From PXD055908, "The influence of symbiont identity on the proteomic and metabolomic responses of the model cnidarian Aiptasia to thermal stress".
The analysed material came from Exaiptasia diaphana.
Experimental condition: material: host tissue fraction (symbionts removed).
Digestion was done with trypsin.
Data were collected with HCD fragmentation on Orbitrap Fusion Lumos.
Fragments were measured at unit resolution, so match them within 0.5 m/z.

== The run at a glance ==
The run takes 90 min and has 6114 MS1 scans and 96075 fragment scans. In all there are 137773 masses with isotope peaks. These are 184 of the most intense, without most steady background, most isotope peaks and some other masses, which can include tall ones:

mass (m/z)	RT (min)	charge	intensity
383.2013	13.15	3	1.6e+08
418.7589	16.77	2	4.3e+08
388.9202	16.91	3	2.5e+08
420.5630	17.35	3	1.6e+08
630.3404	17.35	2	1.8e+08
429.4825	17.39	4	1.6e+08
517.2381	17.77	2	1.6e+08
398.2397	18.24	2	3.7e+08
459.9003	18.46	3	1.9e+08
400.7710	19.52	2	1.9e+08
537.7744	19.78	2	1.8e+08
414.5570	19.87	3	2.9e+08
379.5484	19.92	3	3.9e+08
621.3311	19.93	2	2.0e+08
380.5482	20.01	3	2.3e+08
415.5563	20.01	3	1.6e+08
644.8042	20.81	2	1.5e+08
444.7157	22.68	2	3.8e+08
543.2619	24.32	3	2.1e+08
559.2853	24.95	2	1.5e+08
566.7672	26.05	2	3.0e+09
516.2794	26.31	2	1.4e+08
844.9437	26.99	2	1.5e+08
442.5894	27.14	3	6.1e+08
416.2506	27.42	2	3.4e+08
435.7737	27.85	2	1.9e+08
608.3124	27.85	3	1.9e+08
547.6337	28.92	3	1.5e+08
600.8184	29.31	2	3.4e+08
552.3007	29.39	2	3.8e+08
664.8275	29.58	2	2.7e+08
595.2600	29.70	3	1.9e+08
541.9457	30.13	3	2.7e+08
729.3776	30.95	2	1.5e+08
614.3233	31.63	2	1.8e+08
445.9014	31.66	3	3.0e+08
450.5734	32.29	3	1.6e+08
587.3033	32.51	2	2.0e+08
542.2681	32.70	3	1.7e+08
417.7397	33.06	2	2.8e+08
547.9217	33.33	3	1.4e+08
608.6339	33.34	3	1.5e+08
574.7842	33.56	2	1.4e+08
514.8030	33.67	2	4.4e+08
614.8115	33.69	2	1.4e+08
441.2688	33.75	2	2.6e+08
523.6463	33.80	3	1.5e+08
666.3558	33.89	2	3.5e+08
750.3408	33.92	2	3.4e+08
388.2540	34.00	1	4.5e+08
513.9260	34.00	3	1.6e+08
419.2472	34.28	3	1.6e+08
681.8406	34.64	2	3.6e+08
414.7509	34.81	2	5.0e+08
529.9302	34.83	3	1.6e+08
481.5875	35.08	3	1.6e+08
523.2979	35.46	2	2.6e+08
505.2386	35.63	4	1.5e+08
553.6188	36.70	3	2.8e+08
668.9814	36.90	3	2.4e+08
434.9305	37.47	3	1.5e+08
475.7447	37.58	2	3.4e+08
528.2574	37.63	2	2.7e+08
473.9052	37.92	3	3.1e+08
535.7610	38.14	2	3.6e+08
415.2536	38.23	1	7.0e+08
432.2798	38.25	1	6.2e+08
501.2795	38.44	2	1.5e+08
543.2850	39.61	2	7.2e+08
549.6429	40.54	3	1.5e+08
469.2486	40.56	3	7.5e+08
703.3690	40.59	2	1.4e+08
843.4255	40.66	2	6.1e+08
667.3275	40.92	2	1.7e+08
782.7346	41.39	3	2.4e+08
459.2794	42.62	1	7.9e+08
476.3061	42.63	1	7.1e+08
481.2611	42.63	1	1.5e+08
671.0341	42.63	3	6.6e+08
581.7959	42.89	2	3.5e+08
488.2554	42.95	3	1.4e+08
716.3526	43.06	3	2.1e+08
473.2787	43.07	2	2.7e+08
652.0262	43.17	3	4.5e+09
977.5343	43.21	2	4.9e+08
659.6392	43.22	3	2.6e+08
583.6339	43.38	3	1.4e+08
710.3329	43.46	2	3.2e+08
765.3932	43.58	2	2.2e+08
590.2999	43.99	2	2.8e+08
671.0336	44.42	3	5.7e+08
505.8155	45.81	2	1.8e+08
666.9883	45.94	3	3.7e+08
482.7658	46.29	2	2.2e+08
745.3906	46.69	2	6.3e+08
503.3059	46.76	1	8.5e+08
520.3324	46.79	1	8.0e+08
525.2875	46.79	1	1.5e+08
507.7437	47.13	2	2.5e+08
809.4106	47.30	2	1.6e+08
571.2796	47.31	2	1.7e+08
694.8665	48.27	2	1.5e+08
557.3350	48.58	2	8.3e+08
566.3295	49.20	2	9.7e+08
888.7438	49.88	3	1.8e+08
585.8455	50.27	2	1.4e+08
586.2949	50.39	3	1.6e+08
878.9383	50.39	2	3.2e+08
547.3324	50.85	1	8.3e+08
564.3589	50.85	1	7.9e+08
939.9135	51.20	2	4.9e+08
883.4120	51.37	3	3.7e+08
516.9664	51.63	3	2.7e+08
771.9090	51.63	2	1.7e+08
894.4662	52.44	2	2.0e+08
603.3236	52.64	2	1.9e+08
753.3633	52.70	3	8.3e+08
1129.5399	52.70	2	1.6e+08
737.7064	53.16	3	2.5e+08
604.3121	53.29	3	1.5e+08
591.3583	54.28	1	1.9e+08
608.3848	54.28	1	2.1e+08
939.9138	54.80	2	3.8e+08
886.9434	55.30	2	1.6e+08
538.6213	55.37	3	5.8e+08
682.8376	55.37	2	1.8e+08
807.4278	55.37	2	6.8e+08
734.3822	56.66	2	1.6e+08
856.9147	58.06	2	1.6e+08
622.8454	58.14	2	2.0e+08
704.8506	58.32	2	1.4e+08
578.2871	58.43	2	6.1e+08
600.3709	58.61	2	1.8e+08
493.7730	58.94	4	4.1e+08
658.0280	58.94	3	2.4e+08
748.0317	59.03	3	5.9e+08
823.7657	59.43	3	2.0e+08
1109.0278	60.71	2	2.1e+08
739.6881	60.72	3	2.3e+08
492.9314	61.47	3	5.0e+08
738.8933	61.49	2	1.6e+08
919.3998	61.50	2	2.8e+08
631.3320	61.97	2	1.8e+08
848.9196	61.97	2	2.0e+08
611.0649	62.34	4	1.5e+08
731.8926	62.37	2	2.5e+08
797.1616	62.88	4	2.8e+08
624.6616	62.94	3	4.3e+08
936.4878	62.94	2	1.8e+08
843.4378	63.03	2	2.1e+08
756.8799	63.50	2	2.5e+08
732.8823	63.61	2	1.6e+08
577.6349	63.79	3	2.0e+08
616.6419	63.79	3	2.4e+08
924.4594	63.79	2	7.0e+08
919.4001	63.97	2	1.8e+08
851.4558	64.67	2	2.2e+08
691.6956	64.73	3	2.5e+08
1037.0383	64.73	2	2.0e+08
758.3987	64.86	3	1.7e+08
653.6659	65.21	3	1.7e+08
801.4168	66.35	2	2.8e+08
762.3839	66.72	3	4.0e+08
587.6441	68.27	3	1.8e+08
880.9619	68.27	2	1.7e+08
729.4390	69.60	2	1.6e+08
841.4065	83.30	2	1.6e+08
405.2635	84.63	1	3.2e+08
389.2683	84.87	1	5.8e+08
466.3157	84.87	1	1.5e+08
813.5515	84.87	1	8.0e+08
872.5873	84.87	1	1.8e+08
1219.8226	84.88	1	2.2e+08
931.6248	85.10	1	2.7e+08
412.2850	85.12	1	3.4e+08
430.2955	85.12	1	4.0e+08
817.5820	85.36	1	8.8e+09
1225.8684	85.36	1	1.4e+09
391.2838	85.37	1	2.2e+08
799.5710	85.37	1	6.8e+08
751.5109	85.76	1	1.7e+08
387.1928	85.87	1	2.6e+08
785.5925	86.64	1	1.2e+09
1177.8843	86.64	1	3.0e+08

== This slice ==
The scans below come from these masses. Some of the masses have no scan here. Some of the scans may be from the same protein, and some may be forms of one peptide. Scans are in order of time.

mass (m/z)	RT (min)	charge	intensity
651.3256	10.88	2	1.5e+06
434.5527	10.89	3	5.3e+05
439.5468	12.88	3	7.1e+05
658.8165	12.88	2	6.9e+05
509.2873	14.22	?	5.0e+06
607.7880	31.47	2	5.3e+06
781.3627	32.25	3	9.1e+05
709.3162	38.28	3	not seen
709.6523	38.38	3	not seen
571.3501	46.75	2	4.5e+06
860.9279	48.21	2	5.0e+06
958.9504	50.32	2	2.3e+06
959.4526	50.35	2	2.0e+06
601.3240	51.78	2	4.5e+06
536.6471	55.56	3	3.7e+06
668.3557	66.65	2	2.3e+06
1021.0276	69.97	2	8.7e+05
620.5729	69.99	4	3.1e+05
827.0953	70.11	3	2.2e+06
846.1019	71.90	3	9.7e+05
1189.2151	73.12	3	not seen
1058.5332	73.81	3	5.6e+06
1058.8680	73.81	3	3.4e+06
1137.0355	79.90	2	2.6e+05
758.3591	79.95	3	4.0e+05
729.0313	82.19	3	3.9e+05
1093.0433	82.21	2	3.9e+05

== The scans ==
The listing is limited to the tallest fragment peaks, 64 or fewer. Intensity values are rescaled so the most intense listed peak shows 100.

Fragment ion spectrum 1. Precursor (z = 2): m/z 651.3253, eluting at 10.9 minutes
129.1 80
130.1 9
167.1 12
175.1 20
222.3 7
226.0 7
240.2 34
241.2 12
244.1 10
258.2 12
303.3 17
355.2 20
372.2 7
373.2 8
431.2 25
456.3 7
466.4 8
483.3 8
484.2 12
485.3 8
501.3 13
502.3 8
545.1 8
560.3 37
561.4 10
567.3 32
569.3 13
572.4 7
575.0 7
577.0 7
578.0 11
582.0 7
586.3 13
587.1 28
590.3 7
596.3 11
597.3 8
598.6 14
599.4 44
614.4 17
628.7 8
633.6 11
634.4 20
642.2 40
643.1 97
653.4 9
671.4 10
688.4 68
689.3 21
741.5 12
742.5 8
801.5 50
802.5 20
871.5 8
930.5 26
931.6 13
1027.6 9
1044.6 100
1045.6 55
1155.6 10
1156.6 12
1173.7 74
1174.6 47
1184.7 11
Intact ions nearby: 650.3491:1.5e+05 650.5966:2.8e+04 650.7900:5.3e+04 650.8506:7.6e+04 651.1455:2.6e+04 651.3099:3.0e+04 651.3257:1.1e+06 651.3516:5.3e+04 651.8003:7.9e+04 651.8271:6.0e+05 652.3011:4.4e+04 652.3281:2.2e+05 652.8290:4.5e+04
Matched peaks: {"175.1": "y1 +R", "303.3": "y2 +Q", "431.2": "y3 +Q", "560.3": "y4 +E", "688.4": "y5 +Q", "801.5": "y6 +I", "930.5": "y7 +E", "1044.6": "y8 +N", "1173.7": "y9 +E", "258.2": "b2 +KE", "372.2": "b3 +N", "501.3": "b4 +E", "614.4": "b5 +I", "742.5": "b6 +Q", "871.5": "b7 +E", "671.4": "y5-NH3", "1027.6": "y8-NH3", "1155.6": "y9-H2O", "1156.6": "y9-NH3", "240.2": "b2-H2O", "355.2": "b3-NH3", "483.3": "b4-H2O", "484.2": "b4-NH3", "596.3": "b5-H2O", "642.2": "parent-H2O^2+", "561.4": "y4 13C", "689.3": "y5 13C", "802.5": "y6 13C", "931.6": "y7 13C", "1045.6": "y8 13C", "1174.6": "y9 13C"}
Assignment: KENEIQEQQR
Confidence: high, 99%
Not ruled out: none found

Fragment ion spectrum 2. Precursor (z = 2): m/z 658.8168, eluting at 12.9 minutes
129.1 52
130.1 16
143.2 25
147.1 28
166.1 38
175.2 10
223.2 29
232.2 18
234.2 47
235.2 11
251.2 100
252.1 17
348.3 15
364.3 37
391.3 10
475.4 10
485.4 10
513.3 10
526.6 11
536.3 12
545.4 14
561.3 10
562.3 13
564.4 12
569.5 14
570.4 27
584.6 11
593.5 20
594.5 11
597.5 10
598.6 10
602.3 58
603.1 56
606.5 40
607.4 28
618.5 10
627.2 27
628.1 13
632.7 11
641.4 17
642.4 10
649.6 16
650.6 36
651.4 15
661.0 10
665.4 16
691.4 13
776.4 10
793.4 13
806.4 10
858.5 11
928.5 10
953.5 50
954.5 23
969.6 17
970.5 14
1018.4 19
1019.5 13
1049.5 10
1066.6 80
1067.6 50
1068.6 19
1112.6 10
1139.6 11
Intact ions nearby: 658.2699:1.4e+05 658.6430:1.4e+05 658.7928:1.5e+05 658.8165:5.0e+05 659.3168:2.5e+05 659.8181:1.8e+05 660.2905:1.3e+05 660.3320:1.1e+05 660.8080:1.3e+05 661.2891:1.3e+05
Matched peaks: {"147.1": "y1 +K", "234.2": "y2 +S", "348.3": "y3 +N", "564.4": "y5 +SE", "665.4": "y6 +T", "793.4": "y7 +Q", "953.5": "y8 +C[Carbamidomethyl]", "1066.6": "y9 +L", "602.3": "y10^2+ +H", "251.2": "b2 +IH", "364.3": "b3 +L", "969.6": "b8", "129.1": "y1-H2O", "776.4": "y7-NH3", "1049.5": "y9-NH3", "223.2": "a2", "954.5": "y8 13C", "1067.6": "y9 13C"}
Assignment: IHLC[Carbamidomethyl]QTSENSK
Confidence: high, 99%
Not ruled out: none found

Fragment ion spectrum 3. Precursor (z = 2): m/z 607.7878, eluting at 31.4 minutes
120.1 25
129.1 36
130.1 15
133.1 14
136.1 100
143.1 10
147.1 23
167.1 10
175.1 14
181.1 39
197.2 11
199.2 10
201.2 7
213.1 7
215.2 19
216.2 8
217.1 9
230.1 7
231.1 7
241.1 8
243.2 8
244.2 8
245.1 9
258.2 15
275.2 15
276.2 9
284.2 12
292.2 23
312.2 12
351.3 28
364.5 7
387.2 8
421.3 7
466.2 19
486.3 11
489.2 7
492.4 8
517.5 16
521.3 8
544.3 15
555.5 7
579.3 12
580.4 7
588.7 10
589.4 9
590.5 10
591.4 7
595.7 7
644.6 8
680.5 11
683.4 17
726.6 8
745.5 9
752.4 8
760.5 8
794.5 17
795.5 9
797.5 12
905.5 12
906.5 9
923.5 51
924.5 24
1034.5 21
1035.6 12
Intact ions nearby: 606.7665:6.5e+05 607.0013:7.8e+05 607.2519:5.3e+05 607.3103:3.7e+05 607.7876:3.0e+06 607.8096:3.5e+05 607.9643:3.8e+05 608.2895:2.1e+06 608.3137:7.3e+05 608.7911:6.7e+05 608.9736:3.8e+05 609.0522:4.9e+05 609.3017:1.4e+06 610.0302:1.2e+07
Matched peaks: {"147.1": "y1 +K", "351.3": "y3 +GF", "466.2": "y4 +D", "579.3": "y5 +L", "680.5": "y6 +T", "794.5": "y7 +N", "923.5": "y8 +E", "292.2": "b2 +YQ", "421.3": "b3 +E", "129.1": "y1-H2O", "905.5": "y8-H2O", "1034.5": "y9-NH3", "275.2": "b2-NH3", "120.1": "imm. F", "795.5": "y7 13C", "924.5": "y8 13C", "1035.6": "y9-NH3 13C"}
Assignment: YQENTLDGFK
Confidence: high, 99%
Not ruled out: none found

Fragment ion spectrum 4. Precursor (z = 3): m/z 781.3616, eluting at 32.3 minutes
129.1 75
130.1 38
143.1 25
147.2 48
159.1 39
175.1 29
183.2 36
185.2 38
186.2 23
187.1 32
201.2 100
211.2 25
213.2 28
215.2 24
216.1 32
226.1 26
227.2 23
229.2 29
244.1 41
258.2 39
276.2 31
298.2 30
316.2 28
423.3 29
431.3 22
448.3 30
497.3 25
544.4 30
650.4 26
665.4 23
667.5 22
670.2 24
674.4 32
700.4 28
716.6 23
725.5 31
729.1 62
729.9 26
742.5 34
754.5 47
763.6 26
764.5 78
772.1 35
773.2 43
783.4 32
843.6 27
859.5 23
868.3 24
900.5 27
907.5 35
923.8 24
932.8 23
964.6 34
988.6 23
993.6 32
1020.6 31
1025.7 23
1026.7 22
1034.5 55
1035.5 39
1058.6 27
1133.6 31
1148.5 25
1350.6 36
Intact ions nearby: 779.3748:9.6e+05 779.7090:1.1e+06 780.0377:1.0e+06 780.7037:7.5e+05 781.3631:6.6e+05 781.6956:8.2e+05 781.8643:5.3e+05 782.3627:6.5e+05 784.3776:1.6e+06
Matched peaks: {"147.2": "y1 +K", "276.2": "y2 +E", "423.3": "y3 +M[Oxidation]", "650.4": "y5 +QV", "764.5": "y6 +N", "742.5": "y12^2+", "843.6": "y14^2+ +SD", "964.6": "y16^2+ +EL", "229.2": "b2 +EV", "316.2": "b3 +S", "544.4": "b5 +VE", "859.5": "b8 +LSD", "1350.6": "b12", "129.1": "y1-H2O", "211.2": "b2-H2O", "298.2": "b3-H2O", "988.6": "b9-H2O", "201.2": "a2"}
Assignment: EVSVELSDM[Oxidation]KSEEVNQVM[Oxidation]EK
Confidence: high, 99%
Not ruled out: none found

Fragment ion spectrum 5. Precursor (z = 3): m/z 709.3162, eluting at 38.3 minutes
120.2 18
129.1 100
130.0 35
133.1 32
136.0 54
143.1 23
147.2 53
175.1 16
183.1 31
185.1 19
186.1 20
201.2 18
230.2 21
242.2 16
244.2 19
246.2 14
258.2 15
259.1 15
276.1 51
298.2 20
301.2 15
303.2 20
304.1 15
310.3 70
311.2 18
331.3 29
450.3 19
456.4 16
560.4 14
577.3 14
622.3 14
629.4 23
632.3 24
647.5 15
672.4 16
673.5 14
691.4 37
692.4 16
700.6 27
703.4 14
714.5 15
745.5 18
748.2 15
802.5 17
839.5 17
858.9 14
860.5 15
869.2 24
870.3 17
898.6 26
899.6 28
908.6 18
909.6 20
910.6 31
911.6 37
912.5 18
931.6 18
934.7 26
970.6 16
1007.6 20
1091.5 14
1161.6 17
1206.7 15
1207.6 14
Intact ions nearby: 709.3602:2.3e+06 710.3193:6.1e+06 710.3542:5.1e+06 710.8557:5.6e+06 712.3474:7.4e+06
Matched peaks: {"147.2": "y1 +K", "310.3": "y2 +Y", "629.4": "y5 +GFD", "931.6": "y8 +SSK", "1161.6": "y10 +DD", "691.4": "y12^2+ +GY", "748.2": "y13^2+ +I", "276.1": "b2 +DC[Carbamidomethyl]", "632.3": "b5 +IKD", "745.5": "b6 +I", "802.5": "b7 +G", "129.1": "y1-H2O", "860.5": "y15-H2O^2+", "258.2": "b2-H2O", "703.4": "parent-H2O^3+", "120.2": "imm. F", "136.0": "imm. Y"}
Assignment: DC[Carbamidomethyl]IKDIGYDDSSKGFDYK
Confidence: high, 99%
Not ruled out: none found

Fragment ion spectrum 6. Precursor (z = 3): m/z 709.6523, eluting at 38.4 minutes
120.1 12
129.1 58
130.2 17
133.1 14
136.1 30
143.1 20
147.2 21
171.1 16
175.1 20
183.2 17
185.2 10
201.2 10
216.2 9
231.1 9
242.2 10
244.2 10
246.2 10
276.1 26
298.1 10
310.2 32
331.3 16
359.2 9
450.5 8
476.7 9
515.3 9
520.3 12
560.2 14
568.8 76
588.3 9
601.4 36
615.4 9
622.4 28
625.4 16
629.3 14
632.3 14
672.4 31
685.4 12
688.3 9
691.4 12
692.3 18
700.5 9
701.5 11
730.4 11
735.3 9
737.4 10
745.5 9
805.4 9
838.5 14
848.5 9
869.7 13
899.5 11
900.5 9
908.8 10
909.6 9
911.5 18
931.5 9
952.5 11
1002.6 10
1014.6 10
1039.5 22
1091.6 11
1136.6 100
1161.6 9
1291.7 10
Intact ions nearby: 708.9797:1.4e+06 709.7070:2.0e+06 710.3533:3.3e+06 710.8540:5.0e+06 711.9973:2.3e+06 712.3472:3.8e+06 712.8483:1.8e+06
Matched peaks: {"147.2": "y1 +K", "310.2": "y2 +Y", "629.3": "y5 +GFD", "931.5": "y8 +SSK", "1161.6": "y10 +DD", "691.4": "y12^2+ +GY", "805.4": "y14^2+ +DI", "869.7": "y15^2+ +K", "276.1": "b2 +DC[Carbamidomethyl]", "632.3": "b5 +IKD", "745.5": "b6 +I", "685.4": "b12^2+", "908.8": "b16^2+", "129.1": "y1-H2O", "120.1": "imm. F", "136.1": "imm. Y"}
Assignment: DC[Carbamidomethyl]IKDIGYDDSSKGFDYK via the M+1 peak
Confidence: high, 99%
Not ruled out: none found

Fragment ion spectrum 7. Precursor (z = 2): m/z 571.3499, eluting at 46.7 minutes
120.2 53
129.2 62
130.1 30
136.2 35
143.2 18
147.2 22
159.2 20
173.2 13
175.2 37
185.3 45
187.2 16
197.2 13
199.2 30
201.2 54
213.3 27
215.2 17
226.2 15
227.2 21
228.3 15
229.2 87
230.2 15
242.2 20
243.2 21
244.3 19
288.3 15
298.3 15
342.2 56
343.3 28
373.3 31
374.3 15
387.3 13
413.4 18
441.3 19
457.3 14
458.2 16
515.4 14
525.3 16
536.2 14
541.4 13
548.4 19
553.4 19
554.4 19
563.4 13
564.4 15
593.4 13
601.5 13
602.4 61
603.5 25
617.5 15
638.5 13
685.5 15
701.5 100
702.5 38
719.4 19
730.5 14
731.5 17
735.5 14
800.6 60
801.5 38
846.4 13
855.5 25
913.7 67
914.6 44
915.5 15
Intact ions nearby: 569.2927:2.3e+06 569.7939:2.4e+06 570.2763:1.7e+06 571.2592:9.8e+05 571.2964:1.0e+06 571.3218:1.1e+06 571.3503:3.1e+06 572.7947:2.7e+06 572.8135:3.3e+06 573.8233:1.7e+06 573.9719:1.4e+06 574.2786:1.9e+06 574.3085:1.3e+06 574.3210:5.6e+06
Matched peaks: {"175.2": "y1 +R", "288.3": "y2 +I", "387.3": "y3 +V", "515.4": "y4 +Q", "602.4": "y5 +S", "701.5": "y6 +V", "800.6": "y7 +V", "913.7": "y8 +L", "229.2": "b2 +VE", "342.2": "b3 +L", "441.3": "b4 +V", "201.2": "a2", "413.4": "a4", "603.5": "y5 13C", "702.5": "y6 13C", "801.5": "y7 13C", "914.6": "y8 13C"}
Assignment: VELVVSQVIR
Confidence: high, 99%
Not ruled out: none found

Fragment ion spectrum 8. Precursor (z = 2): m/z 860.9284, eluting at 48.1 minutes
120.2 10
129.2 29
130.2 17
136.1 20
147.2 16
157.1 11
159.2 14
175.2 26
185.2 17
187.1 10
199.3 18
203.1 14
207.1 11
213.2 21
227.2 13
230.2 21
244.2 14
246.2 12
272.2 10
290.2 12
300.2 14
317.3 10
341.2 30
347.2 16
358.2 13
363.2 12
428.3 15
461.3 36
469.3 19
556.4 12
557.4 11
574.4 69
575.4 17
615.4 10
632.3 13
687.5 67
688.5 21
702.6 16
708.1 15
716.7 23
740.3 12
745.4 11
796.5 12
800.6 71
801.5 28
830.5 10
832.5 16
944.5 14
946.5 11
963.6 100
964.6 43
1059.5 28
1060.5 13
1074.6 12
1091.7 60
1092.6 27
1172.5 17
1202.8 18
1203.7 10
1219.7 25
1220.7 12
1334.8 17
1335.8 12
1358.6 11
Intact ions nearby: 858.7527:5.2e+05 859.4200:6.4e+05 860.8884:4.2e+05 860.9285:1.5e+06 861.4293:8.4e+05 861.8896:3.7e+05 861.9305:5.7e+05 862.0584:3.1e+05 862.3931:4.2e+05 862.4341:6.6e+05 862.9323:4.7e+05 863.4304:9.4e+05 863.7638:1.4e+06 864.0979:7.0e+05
Matched peaks: {"175.2": "y1 +R", "246.2": "y2 +A", "347.2": "y3 +T", "461.3": "y4 +N", "574.4": "y5 +L", "687.5": "y6 +I", "800.6": "y7 +L", "963.6": "y8 +Y", "1091.7": "y9 +Q", "1219.7": "y10 +Q", "1334.8": "y11 +D", "716.7": "y12^2+ +P", "203.1": "b2 +SD", "290.2": "b3 +S", "157.1": "y1-H2O", "556.4": "y5-H2O", "1202.8": "y10-NH3", "185.2": "b2-H2O", "272.2": "b3-H2O", "740.3": "b7-H2O", "136.1": "imm. Y", "575.4": "y5 13C", "688.5": "y6 13C", "801.5": "y7 13C", "964.6": "y8 13C", "1092.6": "y9 13C", "1203.7": "y10-NH3 13C", "1220.7": "y10 13C", "1335.8": "y11 13C"}
Assignment: SDSPDQQYLILNTAR
Confidence: high, 99%
Not ruled out: none found

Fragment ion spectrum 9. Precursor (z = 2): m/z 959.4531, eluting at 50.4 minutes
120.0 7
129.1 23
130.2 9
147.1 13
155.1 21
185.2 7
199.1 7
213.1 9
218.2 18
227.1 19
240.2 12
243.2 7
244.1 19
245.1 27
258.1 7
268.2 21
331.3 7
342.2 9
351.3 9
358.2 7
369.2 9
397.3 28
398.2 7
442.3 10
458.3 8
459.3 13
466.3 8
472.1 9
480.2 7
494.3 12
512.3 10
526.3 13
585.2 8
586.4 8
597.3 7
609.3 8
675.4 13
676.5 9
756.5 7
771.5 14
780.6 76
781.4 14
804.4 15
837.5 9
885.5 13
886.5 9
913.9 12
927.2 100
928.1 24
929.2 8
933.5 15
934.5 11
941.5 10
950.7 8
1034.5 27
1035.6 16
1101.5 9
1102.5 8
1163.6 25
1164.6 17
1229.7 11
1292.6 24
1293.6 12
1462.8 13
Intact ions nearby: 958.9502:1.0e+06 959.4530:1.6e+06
Matched peaks: {"147.1": "y1 +K", "218.2": "y2 +A", "331.3": "y3 +I", "459.3": "y4 +Q", "675.4": "y6 +TD", "804.4": "y7 +E", "933.5": "y8 +E", "1034.5": "y9 +T", "1163.6": "y10 +E", "1292.6": "y11 +E", "1462.8": "y13 +GL", "780.6": "y14^2+ +P", "245.1": "b2 +ED", "358.2": "b3 +L", "512.3": "b5 +PG", "129.1": "y1-H2O", "442.3": "y4-NH3", "458.3": "y8-H2O^2+", "227.1": "b2-H2O", "494.3": "b5-H2O", "597.3": "a6", "934.5": "y8 13C", "1035.6": "y9 13C", "1164.6": "y10 13C", "1293.6": "y11 13C"}
Assignment: EDLPGLEETEETDQIAK via the M+1 peak
Confidence: high, 99%
Not ruled out: none found

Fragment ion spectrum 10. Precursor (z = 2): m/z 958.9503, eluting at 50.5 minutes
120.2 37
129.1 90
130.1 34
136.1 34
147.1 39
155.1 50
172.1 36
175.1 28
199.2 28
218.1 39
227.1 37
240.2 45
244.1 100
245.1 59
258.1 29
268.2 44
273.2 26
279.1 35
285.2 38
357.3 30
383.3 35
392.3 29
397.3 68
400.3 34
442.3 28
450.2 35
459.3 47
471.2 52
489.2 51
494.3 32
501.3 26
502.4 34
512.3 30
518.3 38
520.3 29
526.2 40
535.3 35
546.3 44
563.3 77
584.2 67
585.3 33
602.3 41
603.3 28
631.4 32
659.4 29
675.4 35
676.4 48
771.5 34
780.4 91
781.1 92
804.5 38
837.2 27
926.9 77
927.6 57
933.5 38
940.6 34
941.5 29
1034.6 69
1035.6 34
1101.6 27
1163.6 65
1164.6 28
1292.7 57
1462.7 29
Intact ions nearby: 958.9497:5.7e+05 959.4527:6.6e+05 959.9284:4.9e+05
Matched peaks: {"147.1": "y1 +K", "218.1": "y2 +A", "459.3": "y4 +QI", "675.4": "y6 +TD", "804.5": "y7 +E", "933.5": "y8 +E", "1034.6": "y9 +T", "1163.6": "y10 +E", "1292.7": "y11 +E", "1462.7": "y13 +GL", "780.4": "y14^2+ +P", "837.2": "y15^2+ +L", "512.3": "b5", "129.1": "y1-H2O", "442.3": "y4-NH3", "227.1": "b2-H2O", "494.3": "b5-H2O", "1035.6": "y9 13C", "1164.6": "y10 13C"}
Assignment: EDLPGLEETEETDQIAK
Confidence: high, 99%
Not ruled out: none found

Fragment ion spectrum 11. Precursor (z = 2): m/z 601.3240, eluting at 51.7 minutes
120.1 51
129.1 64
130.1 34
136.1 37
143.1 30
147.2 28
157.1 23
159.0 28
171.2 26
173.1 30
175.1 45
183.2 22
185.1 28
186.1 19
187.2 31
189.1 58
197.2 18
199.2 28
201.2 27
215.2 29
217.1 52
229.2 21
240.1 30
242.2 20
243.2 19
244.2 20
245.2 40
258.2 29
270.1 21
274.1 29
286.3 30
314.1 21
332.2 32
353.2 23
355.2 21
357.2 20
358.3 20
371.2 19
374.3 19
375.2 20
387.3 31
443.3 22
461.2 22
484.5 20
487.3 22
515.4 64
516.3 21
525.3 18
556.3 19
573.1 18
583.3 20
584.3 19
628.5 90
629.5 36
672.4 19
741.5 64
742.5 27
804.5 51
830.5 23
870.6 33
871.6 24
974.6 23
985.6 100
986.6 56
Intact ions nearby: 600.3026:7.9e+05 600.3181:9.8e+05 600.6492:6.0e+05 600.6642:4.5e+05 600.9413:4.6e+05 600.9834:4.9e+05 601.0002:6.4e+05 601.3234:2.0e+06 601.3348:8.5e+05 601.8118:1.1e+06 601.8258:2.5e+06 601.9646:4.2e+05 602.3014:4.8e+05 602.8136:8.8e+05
Matched peaks: {"175.1": "y1 +R", "274.1": "y2 +V", "387.3": "y3 +I", "515.4": "y4 +Q", "628.5": "y5 +L", "741.5": "y6 +L", "371.2": "y6^2+", "870.6": "y7 +E", "985.6": "y8 +D", "217.1": "b2 +SE", "332.2": "b3 +D", "461.2": "b4 +E", "157.1": "y1-H2O", "199.2": "b2-H2O", "314.1": "b3-H2O", "443.3": "b4-H2O", "556.3": "b5-H2O", "189.1": "a2", "516.3": "y4 13C", "629.5": "y5 13C", "742.5": "y6 13C", "986.6": "y8 13C"}
Assignment: SEDELLQIVR
Confidence: high, 99%
Not ruled out: none found

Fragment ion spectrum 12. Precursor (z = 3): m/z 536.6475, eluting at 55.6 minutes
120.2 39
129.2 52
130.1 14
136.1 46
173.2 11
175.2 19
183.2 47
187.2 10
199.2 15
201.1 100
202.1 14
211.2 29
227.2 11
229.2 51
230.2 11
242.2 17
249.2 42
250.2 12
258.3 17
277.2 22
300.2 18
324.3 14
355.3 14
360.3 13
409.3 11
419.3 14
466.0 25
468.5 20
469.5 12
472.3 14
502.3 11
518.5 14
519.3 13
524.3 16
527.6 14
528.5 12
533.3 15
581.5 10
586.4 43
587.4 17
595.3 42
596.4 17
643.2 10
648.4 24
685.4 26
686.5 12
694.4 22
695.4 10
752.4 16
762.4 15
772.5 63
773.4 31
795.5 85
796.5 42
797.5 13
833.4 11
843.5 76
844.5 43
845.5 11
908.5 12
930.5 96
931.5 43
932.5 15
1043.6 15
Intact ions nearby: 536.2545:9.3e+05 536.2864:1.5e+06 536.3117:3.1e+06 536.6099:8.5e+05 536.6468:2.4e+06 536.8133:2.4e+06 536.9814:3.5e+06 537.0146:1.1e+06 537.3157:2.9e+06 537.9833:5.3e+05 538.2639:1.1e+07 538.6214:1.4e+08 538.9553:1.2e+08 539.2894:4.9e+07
Matched peaks: {"175.2": "y1 +R", "419.3": "y3 +PF", "533.3": "y4 +N", "648.4": "y5 +D", "762.4": "y6 +N", "833.4": "y7 +A", "930.5": "y8 +P", "466.0": "y8^2+", "1043.6": "y9 +I", "586.4": "y10^2+ +K", "643.2": "y11^2+ +I", "211.2": "b2 +PL", "324.3": "b3 +I", "595.3": "b11^2+", "183.2": "a2", "120.2": "imm. F", "931.5": "y8 13C"}
Assignment: PLIIKIPANDNPFR
Confidence: high, 99%
Not ruled out: none found

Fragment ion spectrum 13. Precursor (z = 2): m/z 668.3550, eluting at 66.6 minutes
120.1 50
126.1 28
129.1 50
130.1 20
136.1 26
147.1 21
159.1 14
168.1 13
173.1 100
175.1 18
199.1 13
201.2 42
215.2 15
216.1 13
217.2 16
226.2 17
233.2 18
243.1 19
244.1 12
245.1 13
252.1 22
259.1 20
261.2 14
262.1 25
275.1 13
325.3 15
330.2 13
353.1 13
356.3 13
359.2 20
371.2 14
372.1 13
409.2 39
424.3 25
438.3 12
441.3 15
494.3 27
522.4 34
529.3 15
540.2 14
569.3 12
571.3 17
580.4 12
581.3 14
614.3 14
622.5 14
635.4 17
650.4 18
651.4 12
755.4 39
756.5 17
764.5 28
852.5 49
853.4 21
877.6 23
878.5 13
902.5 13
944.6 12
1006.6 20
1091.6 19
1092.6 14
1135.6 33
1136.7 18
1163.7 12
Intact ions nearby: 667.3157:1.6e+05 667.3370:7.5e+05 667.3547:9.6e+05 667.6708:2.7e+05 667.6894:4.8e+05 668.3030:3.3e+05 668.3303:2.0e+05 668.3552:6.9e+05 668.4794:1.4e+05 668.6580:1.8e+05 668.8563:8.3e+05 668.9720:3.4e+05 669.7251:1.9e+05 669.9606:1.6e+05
Matched peaks: {"147.1": "y1 +K", "262.1": "y2 +D", "409.2": "y3 +F", "522.4": "y4 +I", "635.4": "y5 +L", "764.5": "y6 +E", "877.6": "y7 +I", "1006.6": "y8 +E", "1135.6": "y9 +E", "201.2": "b2 +SL", "330.2": "b3 +E", "129.1": "y1-H2O", "245.1": "y2-NH3", "173.1": "a2", "120.1": "imm. F", "878.5": "y7 13C", "1136.7": "y9 13C"}
Assignment: SLEEIELIFDK
Confidence: high, 99%
Not ruled out: none found

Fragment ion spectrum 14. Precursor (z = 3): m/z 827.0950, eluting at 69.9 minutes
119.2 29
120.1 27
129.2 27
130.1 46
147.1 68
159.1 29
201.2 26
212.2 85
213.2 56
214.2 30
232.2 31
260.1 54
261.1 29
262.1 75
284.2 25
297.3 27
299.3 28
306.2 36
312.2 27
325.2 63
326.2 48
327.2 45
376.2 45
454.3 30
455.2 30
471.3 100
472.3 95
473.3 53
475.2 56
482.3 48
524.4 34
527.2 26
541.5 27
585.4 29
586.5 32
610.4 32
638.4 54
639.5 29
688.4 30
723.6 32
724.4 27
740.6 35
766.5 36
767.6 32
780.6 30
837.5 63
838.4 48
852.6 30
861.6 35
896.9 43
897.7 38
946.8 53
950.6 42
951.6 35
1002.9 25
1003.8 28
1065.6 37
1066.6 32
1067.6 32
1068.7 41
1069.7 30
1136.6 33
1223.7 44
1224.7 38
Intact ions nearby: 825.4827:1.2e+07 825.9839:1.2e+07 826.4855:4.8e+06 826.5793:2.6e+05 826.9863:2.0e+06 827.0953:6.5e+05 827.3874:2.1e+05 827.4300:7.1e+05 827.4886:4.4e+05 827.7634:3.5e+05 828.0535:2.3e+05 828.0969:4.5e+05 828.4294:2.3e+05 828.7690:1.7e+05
Matched peaks: {"232.2": "y2 +GR", "482.3": "y4 +HL", "638.4": "y6 +GV", "766.5": "y7 +Q", "837.5": "y8 +A", "950.6": "y9 +I", "1065.6": "y10 +D", "1136.6": "y11 +A", "1223.7": "y12 +S", "740.6": "y14^2+ +QQ", "861.6": "y16^2+ +LE", "896.9": "y17^2+ +A", "946.8": "y18^2+ +V", "1002.9": "y19^2+ +L", "262.1": "b2 +TC[Carbamidomethyl]", "376.2": "b3 +N", "475.2": "b4 +V", "852.6": "y16-H2O^2+", "639.5": "y6 13C", "1066.6": "y10 13C", "1224.7": "y12 13C"}
Assignment: TC[Carbamidomethyl]NVLVALEQQSADIAQGVHLGR
Confidence: high, 99%
Not ruled out: none found

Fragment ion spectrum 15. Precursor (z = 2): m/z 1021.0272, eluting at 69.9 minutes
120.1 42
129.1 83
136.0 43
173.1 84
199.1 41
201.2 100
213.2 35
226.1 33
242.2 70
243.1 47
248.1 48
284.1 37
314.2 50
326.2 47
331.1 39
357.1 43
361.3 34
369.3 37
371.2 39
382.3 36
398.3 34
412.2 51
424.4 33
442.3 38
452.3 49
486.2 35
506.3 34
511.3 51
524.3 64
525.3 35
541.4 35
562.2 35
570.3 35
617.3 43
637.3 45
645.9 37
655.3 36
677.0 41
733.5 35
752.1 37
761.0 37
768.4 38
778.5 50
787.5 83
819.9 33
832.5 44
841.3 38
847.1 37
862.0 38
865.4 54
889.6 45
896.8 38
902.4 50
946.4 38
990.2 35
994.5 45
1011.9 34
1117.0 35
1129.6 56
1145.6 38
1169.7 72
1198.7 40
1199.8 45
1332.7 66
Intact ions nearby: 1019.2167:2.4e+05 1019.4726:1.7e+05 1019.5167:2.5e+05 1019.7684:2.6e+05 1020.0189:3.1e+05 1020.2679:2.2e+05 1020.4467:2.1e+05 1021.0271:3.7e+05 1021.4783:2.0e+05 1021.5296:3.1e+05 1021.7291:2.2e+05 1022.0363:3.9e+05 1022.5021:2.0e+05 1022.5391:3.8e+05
Matched peaks: {"248.1": "y2 +TK", "361.3": "y3 +L", "524.3": "y4 +Y", "637.3": "y5 +I", "865.4": "y7 +LD", "994.5": "y8 +E", "1198.7": "y10 +GF", "201.2": "b2 +SL", "314.2": "b3 +L", "442.3": "b4 +Q", "129.1": "y1-H2O", "173.1": "a2", "1011.9": "parent-H2O^2+", "120.1": "imm. F", "136.0": "imm. Y"}
Assignment: SLLQTNADGFELDIYLTK
Confidence: high, 99%
Not ruled out: none found

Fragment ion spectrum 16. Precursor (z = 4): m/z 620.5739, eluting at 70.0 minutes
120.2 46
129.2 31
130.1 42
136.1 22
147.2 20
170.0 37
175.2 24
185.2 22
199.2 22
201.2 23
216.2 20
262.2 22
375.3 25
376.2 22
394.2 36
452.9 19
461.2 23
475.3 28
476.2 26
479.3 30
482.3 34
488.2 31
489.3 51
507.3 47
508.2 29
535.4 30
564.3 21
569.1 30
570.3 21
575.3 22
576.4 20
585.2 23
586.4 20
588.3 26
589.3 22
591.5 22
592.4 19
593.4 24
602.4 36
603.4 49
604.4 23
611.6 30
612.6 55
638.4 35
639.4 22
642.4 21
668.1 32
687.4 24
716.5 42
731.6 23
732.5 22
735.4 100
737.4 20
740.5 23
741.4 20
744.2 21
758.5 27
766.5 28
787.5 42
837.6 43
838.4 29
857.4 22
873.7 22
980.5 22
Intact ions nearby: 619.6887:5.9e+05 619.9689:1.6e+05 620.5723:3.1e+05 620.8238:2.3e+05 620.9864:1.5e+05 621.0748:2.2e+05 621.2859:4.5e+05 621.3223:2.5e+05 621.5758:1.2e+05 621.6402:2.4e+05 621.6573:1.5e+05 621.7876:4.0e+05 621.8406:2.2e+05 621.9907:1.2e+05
The same neutral mass as scan 14, in a different charge state and at about the same time. Recurring here: scan 14's b2, b4, y4, y6, y7 and y8.
Matched peaks: {"175.2": "y1 +R", "482.3": "y4 +HLG", "638.4": "y6 +GV", "766.5": "y7 +Q", "837.6": "y8 +A", "569.1": "y11^2+ +ADI", "612.6": "y12^2+ +S", "262.2": "b2 +TC[Carbamidomethyl]", "475.3": "b4 +NV", "588.3": "b5 +L", "687.4": "b6 +V", "758.5": "b7 +A", "857.4": "b16^2+", "564.3": "y5-NH3", "838.4": "y8 13C"}
Assignment: TC[Carbamidomethyl]NVLVALEQQSADIAQGVHLGR
Confidence: high, 99%
Not ruled out: none found

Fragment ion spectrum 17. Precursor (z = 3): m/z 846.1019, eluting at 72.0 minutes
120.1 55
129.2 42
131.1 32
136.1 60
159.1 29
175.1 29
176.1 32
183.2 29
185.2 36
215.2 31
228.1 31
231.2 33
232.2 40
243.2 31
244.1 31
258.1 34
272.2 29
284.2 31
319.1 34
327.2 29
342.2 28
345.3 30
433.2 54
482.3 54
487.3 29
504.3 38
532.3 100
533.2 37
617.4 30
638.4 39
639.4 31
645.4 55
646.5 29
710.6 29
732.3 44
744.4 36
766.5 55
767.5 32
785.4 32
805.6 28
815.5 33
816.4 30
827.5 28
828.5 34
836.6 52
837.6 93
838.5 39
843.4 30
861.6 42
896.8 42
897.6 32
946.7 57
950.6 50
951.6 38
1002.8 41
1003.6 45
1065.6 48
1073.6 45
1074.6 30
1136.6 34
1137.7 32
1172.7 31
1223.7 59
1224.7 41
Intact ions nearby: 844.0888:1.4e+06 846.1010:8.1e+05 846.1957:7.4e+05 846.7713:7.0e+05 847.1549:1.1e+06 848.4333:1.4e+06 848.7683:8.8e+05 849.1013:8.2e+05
Relative to scan 16, this peptide measures about 57.02 Da heavier. Shared peaks include that scan's y1, y4, y6, y7 and y8. Moved by the same mass: scan 16's b2 to 319.1, b4 to 532.3, b5 to 645.4, b6 to 744.4, b7 to 815.5.
Matched peaks: {"175.1": "y1 +R", "232.2": "y2 +G", "345.3": "y3 +L", "482.3": "y4 +H", "638.4": "y6 +GV", "766.5": "y7 +Q", "837.6": "y8 +A", "950.6": "y9 +I", "1065.6": "y10 +D", "1136.6": "y11 +A", "1223.7": "y12 +S", "861.6": "y16^2+", "946.7": "y18^2+ +VA", "159.1": "b1 +[Carbamidomethyl]-T", "319.1": "b2 +C[Carbamidomethyl]", "433.2": "b3 +N", "532.3": "b4 +V", "645.4": "b5 +L", "744.4": "b6 +V", "815.5": "b7 +A", "327.2": "y3-H2O", "131.1": "a1", "617.4": "a5", "533.2": "b4 13C", "646.5": "b5 13C", "767.5": "y7 13C", "838.5": "y8 13C", "951.6": "y9 13C", "1224.7": "y12 13C"}
Assignment: [Carbamidomethyl]-TC[Carbamidomethyl]NVLVALEQQSADIAQGVHLGR
Confidence: fairly high, 90%
Not ruled out: none found

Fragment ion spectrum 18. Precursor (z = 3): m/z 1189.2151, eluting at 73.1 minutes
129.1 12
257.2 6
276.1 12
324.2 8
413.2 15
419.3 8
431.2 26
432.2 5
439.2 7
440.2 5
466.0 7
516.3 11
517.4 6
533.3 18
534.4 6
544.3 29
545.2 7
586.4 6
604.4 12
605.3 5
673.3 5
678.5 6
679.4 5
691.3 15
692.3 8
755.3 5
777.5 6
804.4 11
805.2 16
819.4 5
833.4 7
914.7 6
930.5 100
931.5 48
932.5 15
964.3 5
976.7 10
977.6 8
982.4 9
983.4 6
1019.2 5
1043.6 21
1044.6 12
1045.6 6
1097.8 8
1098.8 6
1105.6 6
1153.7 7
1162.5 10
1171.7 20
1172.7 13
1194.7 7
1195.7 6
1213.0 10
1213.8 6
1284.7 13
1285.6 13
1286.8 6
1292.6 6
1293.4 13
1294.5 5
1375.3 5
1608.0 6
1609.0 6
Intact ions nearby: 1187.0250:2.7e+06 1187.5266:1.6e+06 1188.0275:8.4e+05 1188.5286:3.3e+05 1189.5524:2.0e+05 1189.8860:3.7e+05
Against scan 12, the neutral mass is about 1957.70 Da heavier. Shared peaks include scan 12's y3, y4, y7, y8, y9 and y10^2+.
Matched peaks: {"419.3": "y3 +PFR", "533.3": "y4 +N", "833.4": "y7 +AND", "930.5": "y8 +P", "1043.6": "y9 +I", "1171.7": "y10 +K", "586.4": "y10^2+", "1284.7": "y11 +I", "1608.0": "y14 +PLI", "804.4": "y14^2+", "976.7": "y17^2+ +TQD", "1097.8": "y19^2+ +NQ", "1162.5": "y20^2+ +E", "1213.0": "y21^2+ +T", "1292.6": "y22^2+ +C[Carbamidomethyl]", "431.2": "b4", "544.3": "b5 +L", "691.3": "b6 +M[Oxidation]", "819.4": "b7 +Q", "982.4": "b8 +Y", "516.3": "y4-NH3", "413.2": "b4-H2O", "673.3": "b6-H2O", "432.2": "b4 13C", "534.4": "y4 13C", "545.2": "b5 13C", "692.3": "b6 13C", "931.5": "y8 13C", "983.4": "b8 13C", "1044.6": "y9 13C", "1172.7": "y10 13C", "1285.6": "y11 13C", "1609.0": "y14 13C"}
Assignment: C[Pyro-carbamidomethyl]ATDLM[Oxidation]QYC[Carbamidomethyl]TENQTQDPLIIKIPANDNPFR
Confidence: medium, 65%
Not ruled out: none of these - very low, 35%

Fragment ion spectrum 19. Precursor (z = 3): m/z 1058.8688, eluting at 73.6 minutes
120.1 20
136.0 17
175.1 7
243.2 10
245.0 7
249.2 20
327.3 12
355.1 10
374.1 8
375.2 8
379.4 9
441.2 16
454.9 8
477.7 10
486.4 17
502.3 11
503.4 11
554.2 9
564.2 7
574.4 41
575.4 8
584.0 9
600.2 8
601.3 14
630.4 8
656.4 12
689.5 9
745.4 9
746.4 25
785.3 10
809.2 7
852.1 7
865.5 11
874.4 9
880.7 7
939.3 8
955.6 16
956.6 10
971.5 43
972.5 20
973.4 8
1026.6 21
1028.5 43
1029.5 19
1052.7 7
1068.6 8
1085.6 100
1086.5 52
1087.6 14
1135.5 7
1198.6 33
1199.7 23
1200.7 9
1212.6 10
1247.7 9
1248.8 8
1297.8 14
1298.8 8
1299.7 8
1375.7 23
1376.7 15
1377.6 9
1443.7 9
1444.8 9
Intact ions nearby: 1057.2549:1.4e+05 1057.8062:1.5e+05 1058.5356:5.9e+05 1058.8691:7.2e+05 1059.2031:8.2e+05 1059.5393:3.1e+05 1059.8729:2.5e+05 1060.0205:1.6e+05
Matched peaks: {"175.1": "y1 +R", "503.4": "y5", "574.4": "y6 +A", "689.5": "y7 +D", "746.4": "y8 +G", "874.4": "y9 +Q", "971.5": "y10 +P", "1028.5": "y11 +G", "1085.6": "y12 +G", "1198.6": "y13 +I", "1297.8": "y14 +V", "1212.6": "y24^2+", "1247.7": "b10", "1375.7": "b11 +Q", "865.5": "b15^2+", "939.3": "b16^2+ +F", "1068.6": "y12-NH3", "249.2": "a2", "374.1": "b3-H2O or y8^2+", "486.4": "y10^2+ or y5-NH3", "1052.7": "parent-H2O^3+", "120.1": "imm. F", "136.0": "imm. Y", "575.4": "y6 13C", "972.5": "y10 13C", "1029.5": "y11 13C", "1086.5": "y12 13C", "1199.7": "y13 13C", "1248.8": "b10 13C", "1298.8": "y14 13C", "1376.7": "b11 13C"}
Assignment: YLDEETVFHLQPSGLFVIGGPQGDAGLTGR via the M+1 peak
Confidence: high, 99%
Not ruled out: none found

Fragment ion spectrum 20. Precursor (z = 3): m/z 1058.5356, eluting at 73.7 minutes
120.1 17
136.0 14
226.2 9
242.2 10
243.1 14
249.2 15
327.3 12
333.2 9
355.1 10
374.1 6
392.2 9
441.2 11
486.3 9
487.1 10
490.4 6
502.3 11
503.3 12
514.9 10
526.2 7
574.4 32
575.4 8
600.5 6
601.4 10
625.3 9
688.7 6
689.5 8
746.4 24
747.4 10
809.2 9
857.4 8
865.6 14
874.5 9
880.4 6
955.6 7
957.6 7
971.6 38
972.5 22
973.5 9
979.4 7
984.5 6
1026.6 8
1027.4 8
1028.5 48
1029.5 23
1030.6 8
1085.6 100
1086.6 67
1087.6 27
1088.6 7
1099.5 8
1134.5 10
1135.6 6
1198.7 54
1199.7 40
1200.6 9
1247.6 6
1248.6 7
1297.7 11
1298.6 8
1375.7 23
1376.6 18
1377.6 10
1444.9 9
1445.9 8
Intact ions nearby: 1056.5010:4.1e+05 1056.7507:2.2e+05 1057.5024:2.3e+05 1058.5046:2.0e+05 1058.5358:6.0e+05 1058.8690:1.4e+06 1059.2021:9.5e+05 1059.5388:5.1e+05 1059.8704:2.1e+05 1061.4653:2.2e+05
Matched peaks: {"333.2": "y3 +TGR", "503.3": "y5 +GL", "574.4": "y6 +A", "689.5": "y7 +D", "746.4": "y8 +G", "874.5": "y9 +Q", "971.6": "y10 +P", "1028.5": "y11 +G", "514.9": "y11^2+", "1085.6": "y12 +G", "1198.7": "y13 +I", "1297.7": "y14 +V", "1444.9": "y15 +F", "392.2": "b3 +YLD", "1134.5": "b9", "1247.6": "b10 +L", "1375.7": "b11 +Q", "809.2": "b14^2+ +PSG", "865.6": "b15^2+ +L", "249.2": "a2", "486.3": "y5-NH3 or y10^2+", "120.1": "imm. F", "136.0": "imm. Y", "575.4": "y6 13C", "747.4": "y8 13C", "972.5": "y10 13C", "1029.5": "y11 13C", "1086.6": "y12 13C", "1135.6": "b9 13C", "1199.7": "y13 13C", "1298.6": "y14 13C", "1376.6": "b11 13C", "1445.9": "y15 13C"}
Assignment: YLDEETVFHLQPSGLFVIGGPQGDAGLTGR
Confidence: high, 99%
Not ruled out: none found

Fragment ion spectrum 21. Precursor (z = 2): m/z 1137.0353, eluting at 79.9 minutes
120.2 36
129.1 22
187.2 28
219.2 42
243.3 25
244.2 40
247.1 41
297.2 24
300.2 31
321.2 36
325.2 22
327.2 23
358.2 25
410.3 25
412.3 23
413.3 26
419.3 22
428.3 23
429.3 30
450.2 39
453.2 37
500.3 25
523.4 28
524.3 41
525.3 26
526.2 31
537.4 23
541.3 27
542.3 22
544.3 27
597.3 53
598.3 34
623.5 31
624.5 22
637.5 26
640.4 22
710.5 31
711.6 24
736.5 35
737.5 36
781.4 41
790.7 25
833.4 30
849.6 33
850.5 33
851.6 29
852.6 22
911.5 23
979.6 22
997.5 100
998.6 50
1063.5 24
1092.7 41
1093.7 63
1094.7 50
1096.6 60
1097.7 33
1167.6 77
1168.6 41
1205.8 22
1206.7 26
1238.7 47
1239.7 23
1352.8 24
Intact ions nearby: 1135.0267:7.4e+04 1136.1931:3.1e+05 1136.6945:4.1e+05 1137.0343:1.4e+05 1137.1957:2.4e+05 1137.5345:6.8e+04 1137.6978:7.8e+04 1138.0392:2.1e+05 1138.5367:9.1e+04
Matched peaks: {"321.2": "y3 +SSK", "450.2": "y4 +E", "597.3": "y5 +F", "710.5": "y6 +L", "781.4": "y7 +A", "997.5": "y9 +SE", "1096.6": "y10 +V", "1167.6": "y11 +A", "1238.7": "y12 +A", "1352.8": "y13 +N", "247.1": "b2 +VF", "129.1": "y1-H2O", "979.6": "y9-H2O", "358.2": "b3-H2O", "219.2": "a2", "120.2": "imm. F", "998.6": "y9 13C", "1097.7": "y10 13C", "1168.6": "y11 13C", "1239.7": "y12 13C"}
Assignment: VFEGLEDMNAAVSEALFESSK
Confidence: high, 99%
Not ruled out: none found

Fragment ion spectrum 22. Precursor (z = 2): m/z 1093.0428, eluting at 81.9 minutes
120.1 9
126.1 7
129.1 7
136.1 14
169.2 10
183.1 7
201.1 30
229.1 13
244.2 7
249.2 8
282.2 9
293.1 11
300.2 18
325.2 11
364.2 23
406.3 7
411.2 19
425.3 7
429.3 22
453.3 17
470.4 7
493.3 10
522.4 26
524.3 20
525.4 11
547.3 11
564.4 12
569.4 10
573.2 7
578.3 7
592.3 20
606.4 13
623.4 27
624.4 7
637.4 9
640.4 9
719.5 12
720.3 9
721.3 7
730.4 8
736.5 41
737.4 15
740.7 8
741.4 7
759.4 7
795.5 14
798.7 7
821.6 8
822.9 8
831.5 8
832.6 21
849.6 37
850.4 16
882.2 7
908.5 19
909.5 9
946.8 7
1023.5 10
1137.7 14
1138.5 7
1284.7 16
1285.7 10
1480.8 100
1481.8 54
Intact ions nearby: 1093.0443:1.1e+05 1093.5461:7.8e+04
Matched peaks: {"522.4": "y4", "637.4": "y5 +D", "795.5": "y7 +AS", "908.5": "y8 +I", "1023.5": "y9 +D", "1137.7": "y10 +N", "569.4": "y10^2+", "1284.7": "y11 +F", "1480.8": "y13 +PV", "229.1": "b2 +EV", "300.2": "b3 +A", "429.3": "b4 +E", "592.3": "b5 +Y", "282.2": "b3-H2O", "411.2": "b4-H2O", "201.1": "a2", "564.4": "a5", "120.1": "imm. F", "136.1": "imm. Y", "909.5": "y8 13C", "1138.5": "y10 13C", "1285.7": "y11 13C", "1481.8": "y13 13C"}
Assignment: EVAEYIPVFNDIASDFVTR
Confidence: high, 99%
Not ruled out: none found

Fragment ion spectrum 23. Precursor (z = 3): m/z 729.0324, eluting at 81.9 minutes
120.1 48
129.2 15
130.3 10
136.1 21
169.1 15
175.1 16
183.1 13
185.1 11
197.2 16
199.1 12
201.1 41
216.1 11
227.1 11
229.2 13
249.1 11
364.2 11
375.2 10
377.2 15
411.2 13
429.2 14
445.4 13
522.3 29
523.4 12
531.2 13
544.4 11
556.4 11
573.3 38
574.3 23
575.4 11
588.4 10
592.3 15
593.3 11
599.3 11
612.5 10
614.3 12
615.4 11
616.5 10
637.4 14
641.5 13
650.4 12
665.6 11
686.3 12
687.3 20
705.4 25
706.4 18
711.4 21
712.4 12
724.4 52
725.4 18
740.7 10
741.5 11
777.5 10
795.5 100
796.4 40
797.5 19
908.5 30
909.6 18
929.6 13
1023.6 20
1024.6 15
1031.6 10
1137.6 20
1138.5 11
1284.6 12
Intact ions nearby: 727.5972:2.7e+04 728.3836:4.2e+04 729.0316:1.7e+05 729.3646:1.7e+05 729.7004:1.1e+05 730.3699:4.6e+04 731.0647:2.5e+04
Same neutral mass as scan 22, at another charge and at about the same time. Recurring here: scan 22's b5, y4, y5, y7, y8, y9, y10 and y11.
Matched peaks: {"175.1": "y1 +R", "375.2": "y3 +VT", "522.3": "y4 +F", "637.4": "y5 +D", "724.4": "y6 +S", "795.5": "y7 +A", "908.5": "y8 +I", "1023.6": "y9 +D", "1137.6": "y10 +N", "1284.6": "y11 +F", "229.2": "b2 +EV", "429.2": "b4 +AE", "592.3": "b5 +Y", "705.4": "b6 +I", "777.5": "y7-H2O", "411.2": "b4-H2O", "201.1": "a2", "120.1": "imm. F", "136.1": "imm. Y", "523.4": "y4 13C", "725.4": "y6 13C", "796.4": "y7 13C", "909.6": "y8 13C", "1024.6": "y9 13C", "1138.5": "y10 13C"}
Assignment: EVAEYIPVFNDIASDFVTR
Confidence: high, 99%
Not ruled out: none found

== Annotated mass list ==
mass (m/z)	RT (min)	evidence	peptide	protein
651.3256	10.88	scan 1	KENEIQEQQR	Guanine nucleotide-binding protein subunit gamma (A0A913XIX0)
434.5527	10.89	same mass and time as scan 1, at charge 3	KENEIQEQQR	Guanine nucleotide-binding protein subunit gamma (A0A913XIX0)
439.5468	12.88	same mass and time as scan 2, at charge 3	IHLC[Carbamidomethyl]QTSENSK	NADH dehydrogenase [ubiquinone] 1 alpha subcomplex subunit 2 (A0A913YAI7)
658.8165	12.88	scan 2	IHLC[Carbamidomethyl]QTSENSK	NADH dehydrogenase [ubiquinone] 1 alpha subcomplex subunit 2 (A0A913YAI7)
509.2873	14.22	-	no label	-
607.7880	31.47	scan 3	YQENTLDGFK	GP-PDE domain-containing protein (A0A913YAT8)
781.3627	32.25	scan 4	EVSVELSDM[Oxidation]KSEEVNQVM[Oxidation]EK	NADH dehydrogenase [ubiquinone] 1 alpha subcomplex subunit 2 (A0A913YAI7)
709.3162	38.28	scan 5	DC[Carbamidomethyl]IKDIGYDDSSKGFDYK	S-adenosylmethionine synthase (A0A913XDA1)
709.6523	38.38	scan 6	DC[Carbamidomethyl]IKDIGYDDSSKGFDYK via the M+1 peak	S-adenosylmethionine synthase (A0A913XDA1)
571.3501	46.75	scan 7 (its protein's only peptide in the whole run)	VELVVSQVIR	MD-2-related lipid-recognition domain-containing protein (A0A913XPE1) (rests on one peptide)
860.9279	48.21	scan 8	SDSPDQQYLILNTAR	Vacuolar protein sorting-associated protein 35 (A0A913X772)
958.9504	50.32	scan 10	EDLPGLEETEETDQIAK	Vacuolar protein sorting-associated protein 35 (A0A913X772)
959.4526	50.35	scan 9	EDLPGLEETEETDQIAK via the M+1 peak	Vacuolar protein sorting-associated protein 35 (A0A913X772)
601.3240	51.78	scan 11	SEDELLQIVR	S-adenosylmethionine synthase (A0A913XDA1)
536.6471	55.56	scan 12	PLIIKIPANDNPFR	Guanine nucleotide-binding protein subunit gamma (A0A913XIX0)
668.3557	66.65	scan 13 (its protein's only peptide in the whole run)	SLEEIELIFDK	Major facilitator superfamily (MFS) profile domain-containing protein (A0A913Y137) (rests on one peptide)
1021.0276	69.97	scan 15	SLLQTNADGFELDIYLTK	GP-PDE domain-containing protein (A0A913YAT8)
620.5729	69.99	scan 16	TC[Carbamidomethyl]NVLVALEQQSADIAQGVHLGR	S-adenosylmethionine synthase (A0A913XDA1)
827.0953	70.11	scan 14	TC[Carbamidomethyl]NVLVALEQQSADIAQGVHLGR	S-adenosylmethionine synthase (A0A913XDA1)
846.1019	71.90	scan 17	[Carbamidomethyl]-TC[Carbamidomethyl]NVLVALEQQSADIAQGVHLGR	S-adenosylmethionine synthase (A0A913XDA1)
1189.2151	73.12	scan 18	C[Pyro-carbamidomethyl]ATDLM[Oxidation]QYC[Carbamidomethyl]TENQTQDPLIIKIPANDNPFR (uncertain)	Guanine nucleotide-binding protein subunit gamma (A0A913XIX0), if the peptide is right
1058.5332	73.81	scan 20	YLDEETVFHLQPSGLFVIGGPQGDAGLTGR	S-adenosylmethionine synthase (A0A913XDA1)
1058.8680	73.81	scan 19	YLDEETVFHLQPSGLFVIGGPQGDAGLTGR via the M+1 peak	S-adenosylmethionine synthase (A0A913XDA1)
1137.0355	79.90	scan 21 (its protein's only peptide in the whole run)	VFEGLEDMNAAVSEALFESSK	EF-hand domain-containing protein (A0A913WUP8) (rests on one peptide)
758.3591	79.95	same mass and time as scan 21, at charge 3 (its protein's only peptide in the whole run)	VFEGLEDMNAAVSEALFESSK	EF-hand domain-containing protein (A0A913WUP8) (rests on one peptide)
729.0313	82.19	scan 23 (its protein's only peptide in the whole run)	EVAEYIPVFNDIASDFVTR	Cholesterol side-chain cleavage enzyme, mitochondrial (A0A913Y807) (rests on one peptide)
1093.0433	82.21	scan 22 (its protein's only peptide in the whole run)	EVAEYIPVFNDIASDFVTR	Cholesterol side-chain cleavage enzyme, mitochondrial (A0A913Y807) (rests on one peptide)

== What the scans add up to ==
- Scans 1 and 12: 2 peptides of Guanine nucleotide-binding protein subunit gamma (A0A913XIX0). These scans cover residues 7-16 and 51-64 of its 73 residues. Scan 18 may belong here too.
- Scans 2 and 4: 2 peptides of NADH dehydrogenase [ubiquinone] 1 alpha subcomplex subunit 2 (A0A913YAI7). These scans cover residues 18-28 and 71-90 of its 97 residues.
- Scans 3 and 15: 2 peptides of GP-PDE domain-containing protein (A0A913YAT8). These scans cover residues 61-88 of its 168 residues.
- Scans 5, 6, 11, 14, 16, 17, 19 and 20: 4 peptides of S-adenosylmethionine synthase (A0A913XDA1). These scans cover residues 101-141, 251-280 and 357-366 of its 410 residues.
- Scans 8, 9 and 10: 2 peptides of Vacuolar protein sorting-associated protein 35 (A0A913X772). These scans cover residues 502-516 and 754-770 of its 798 residues.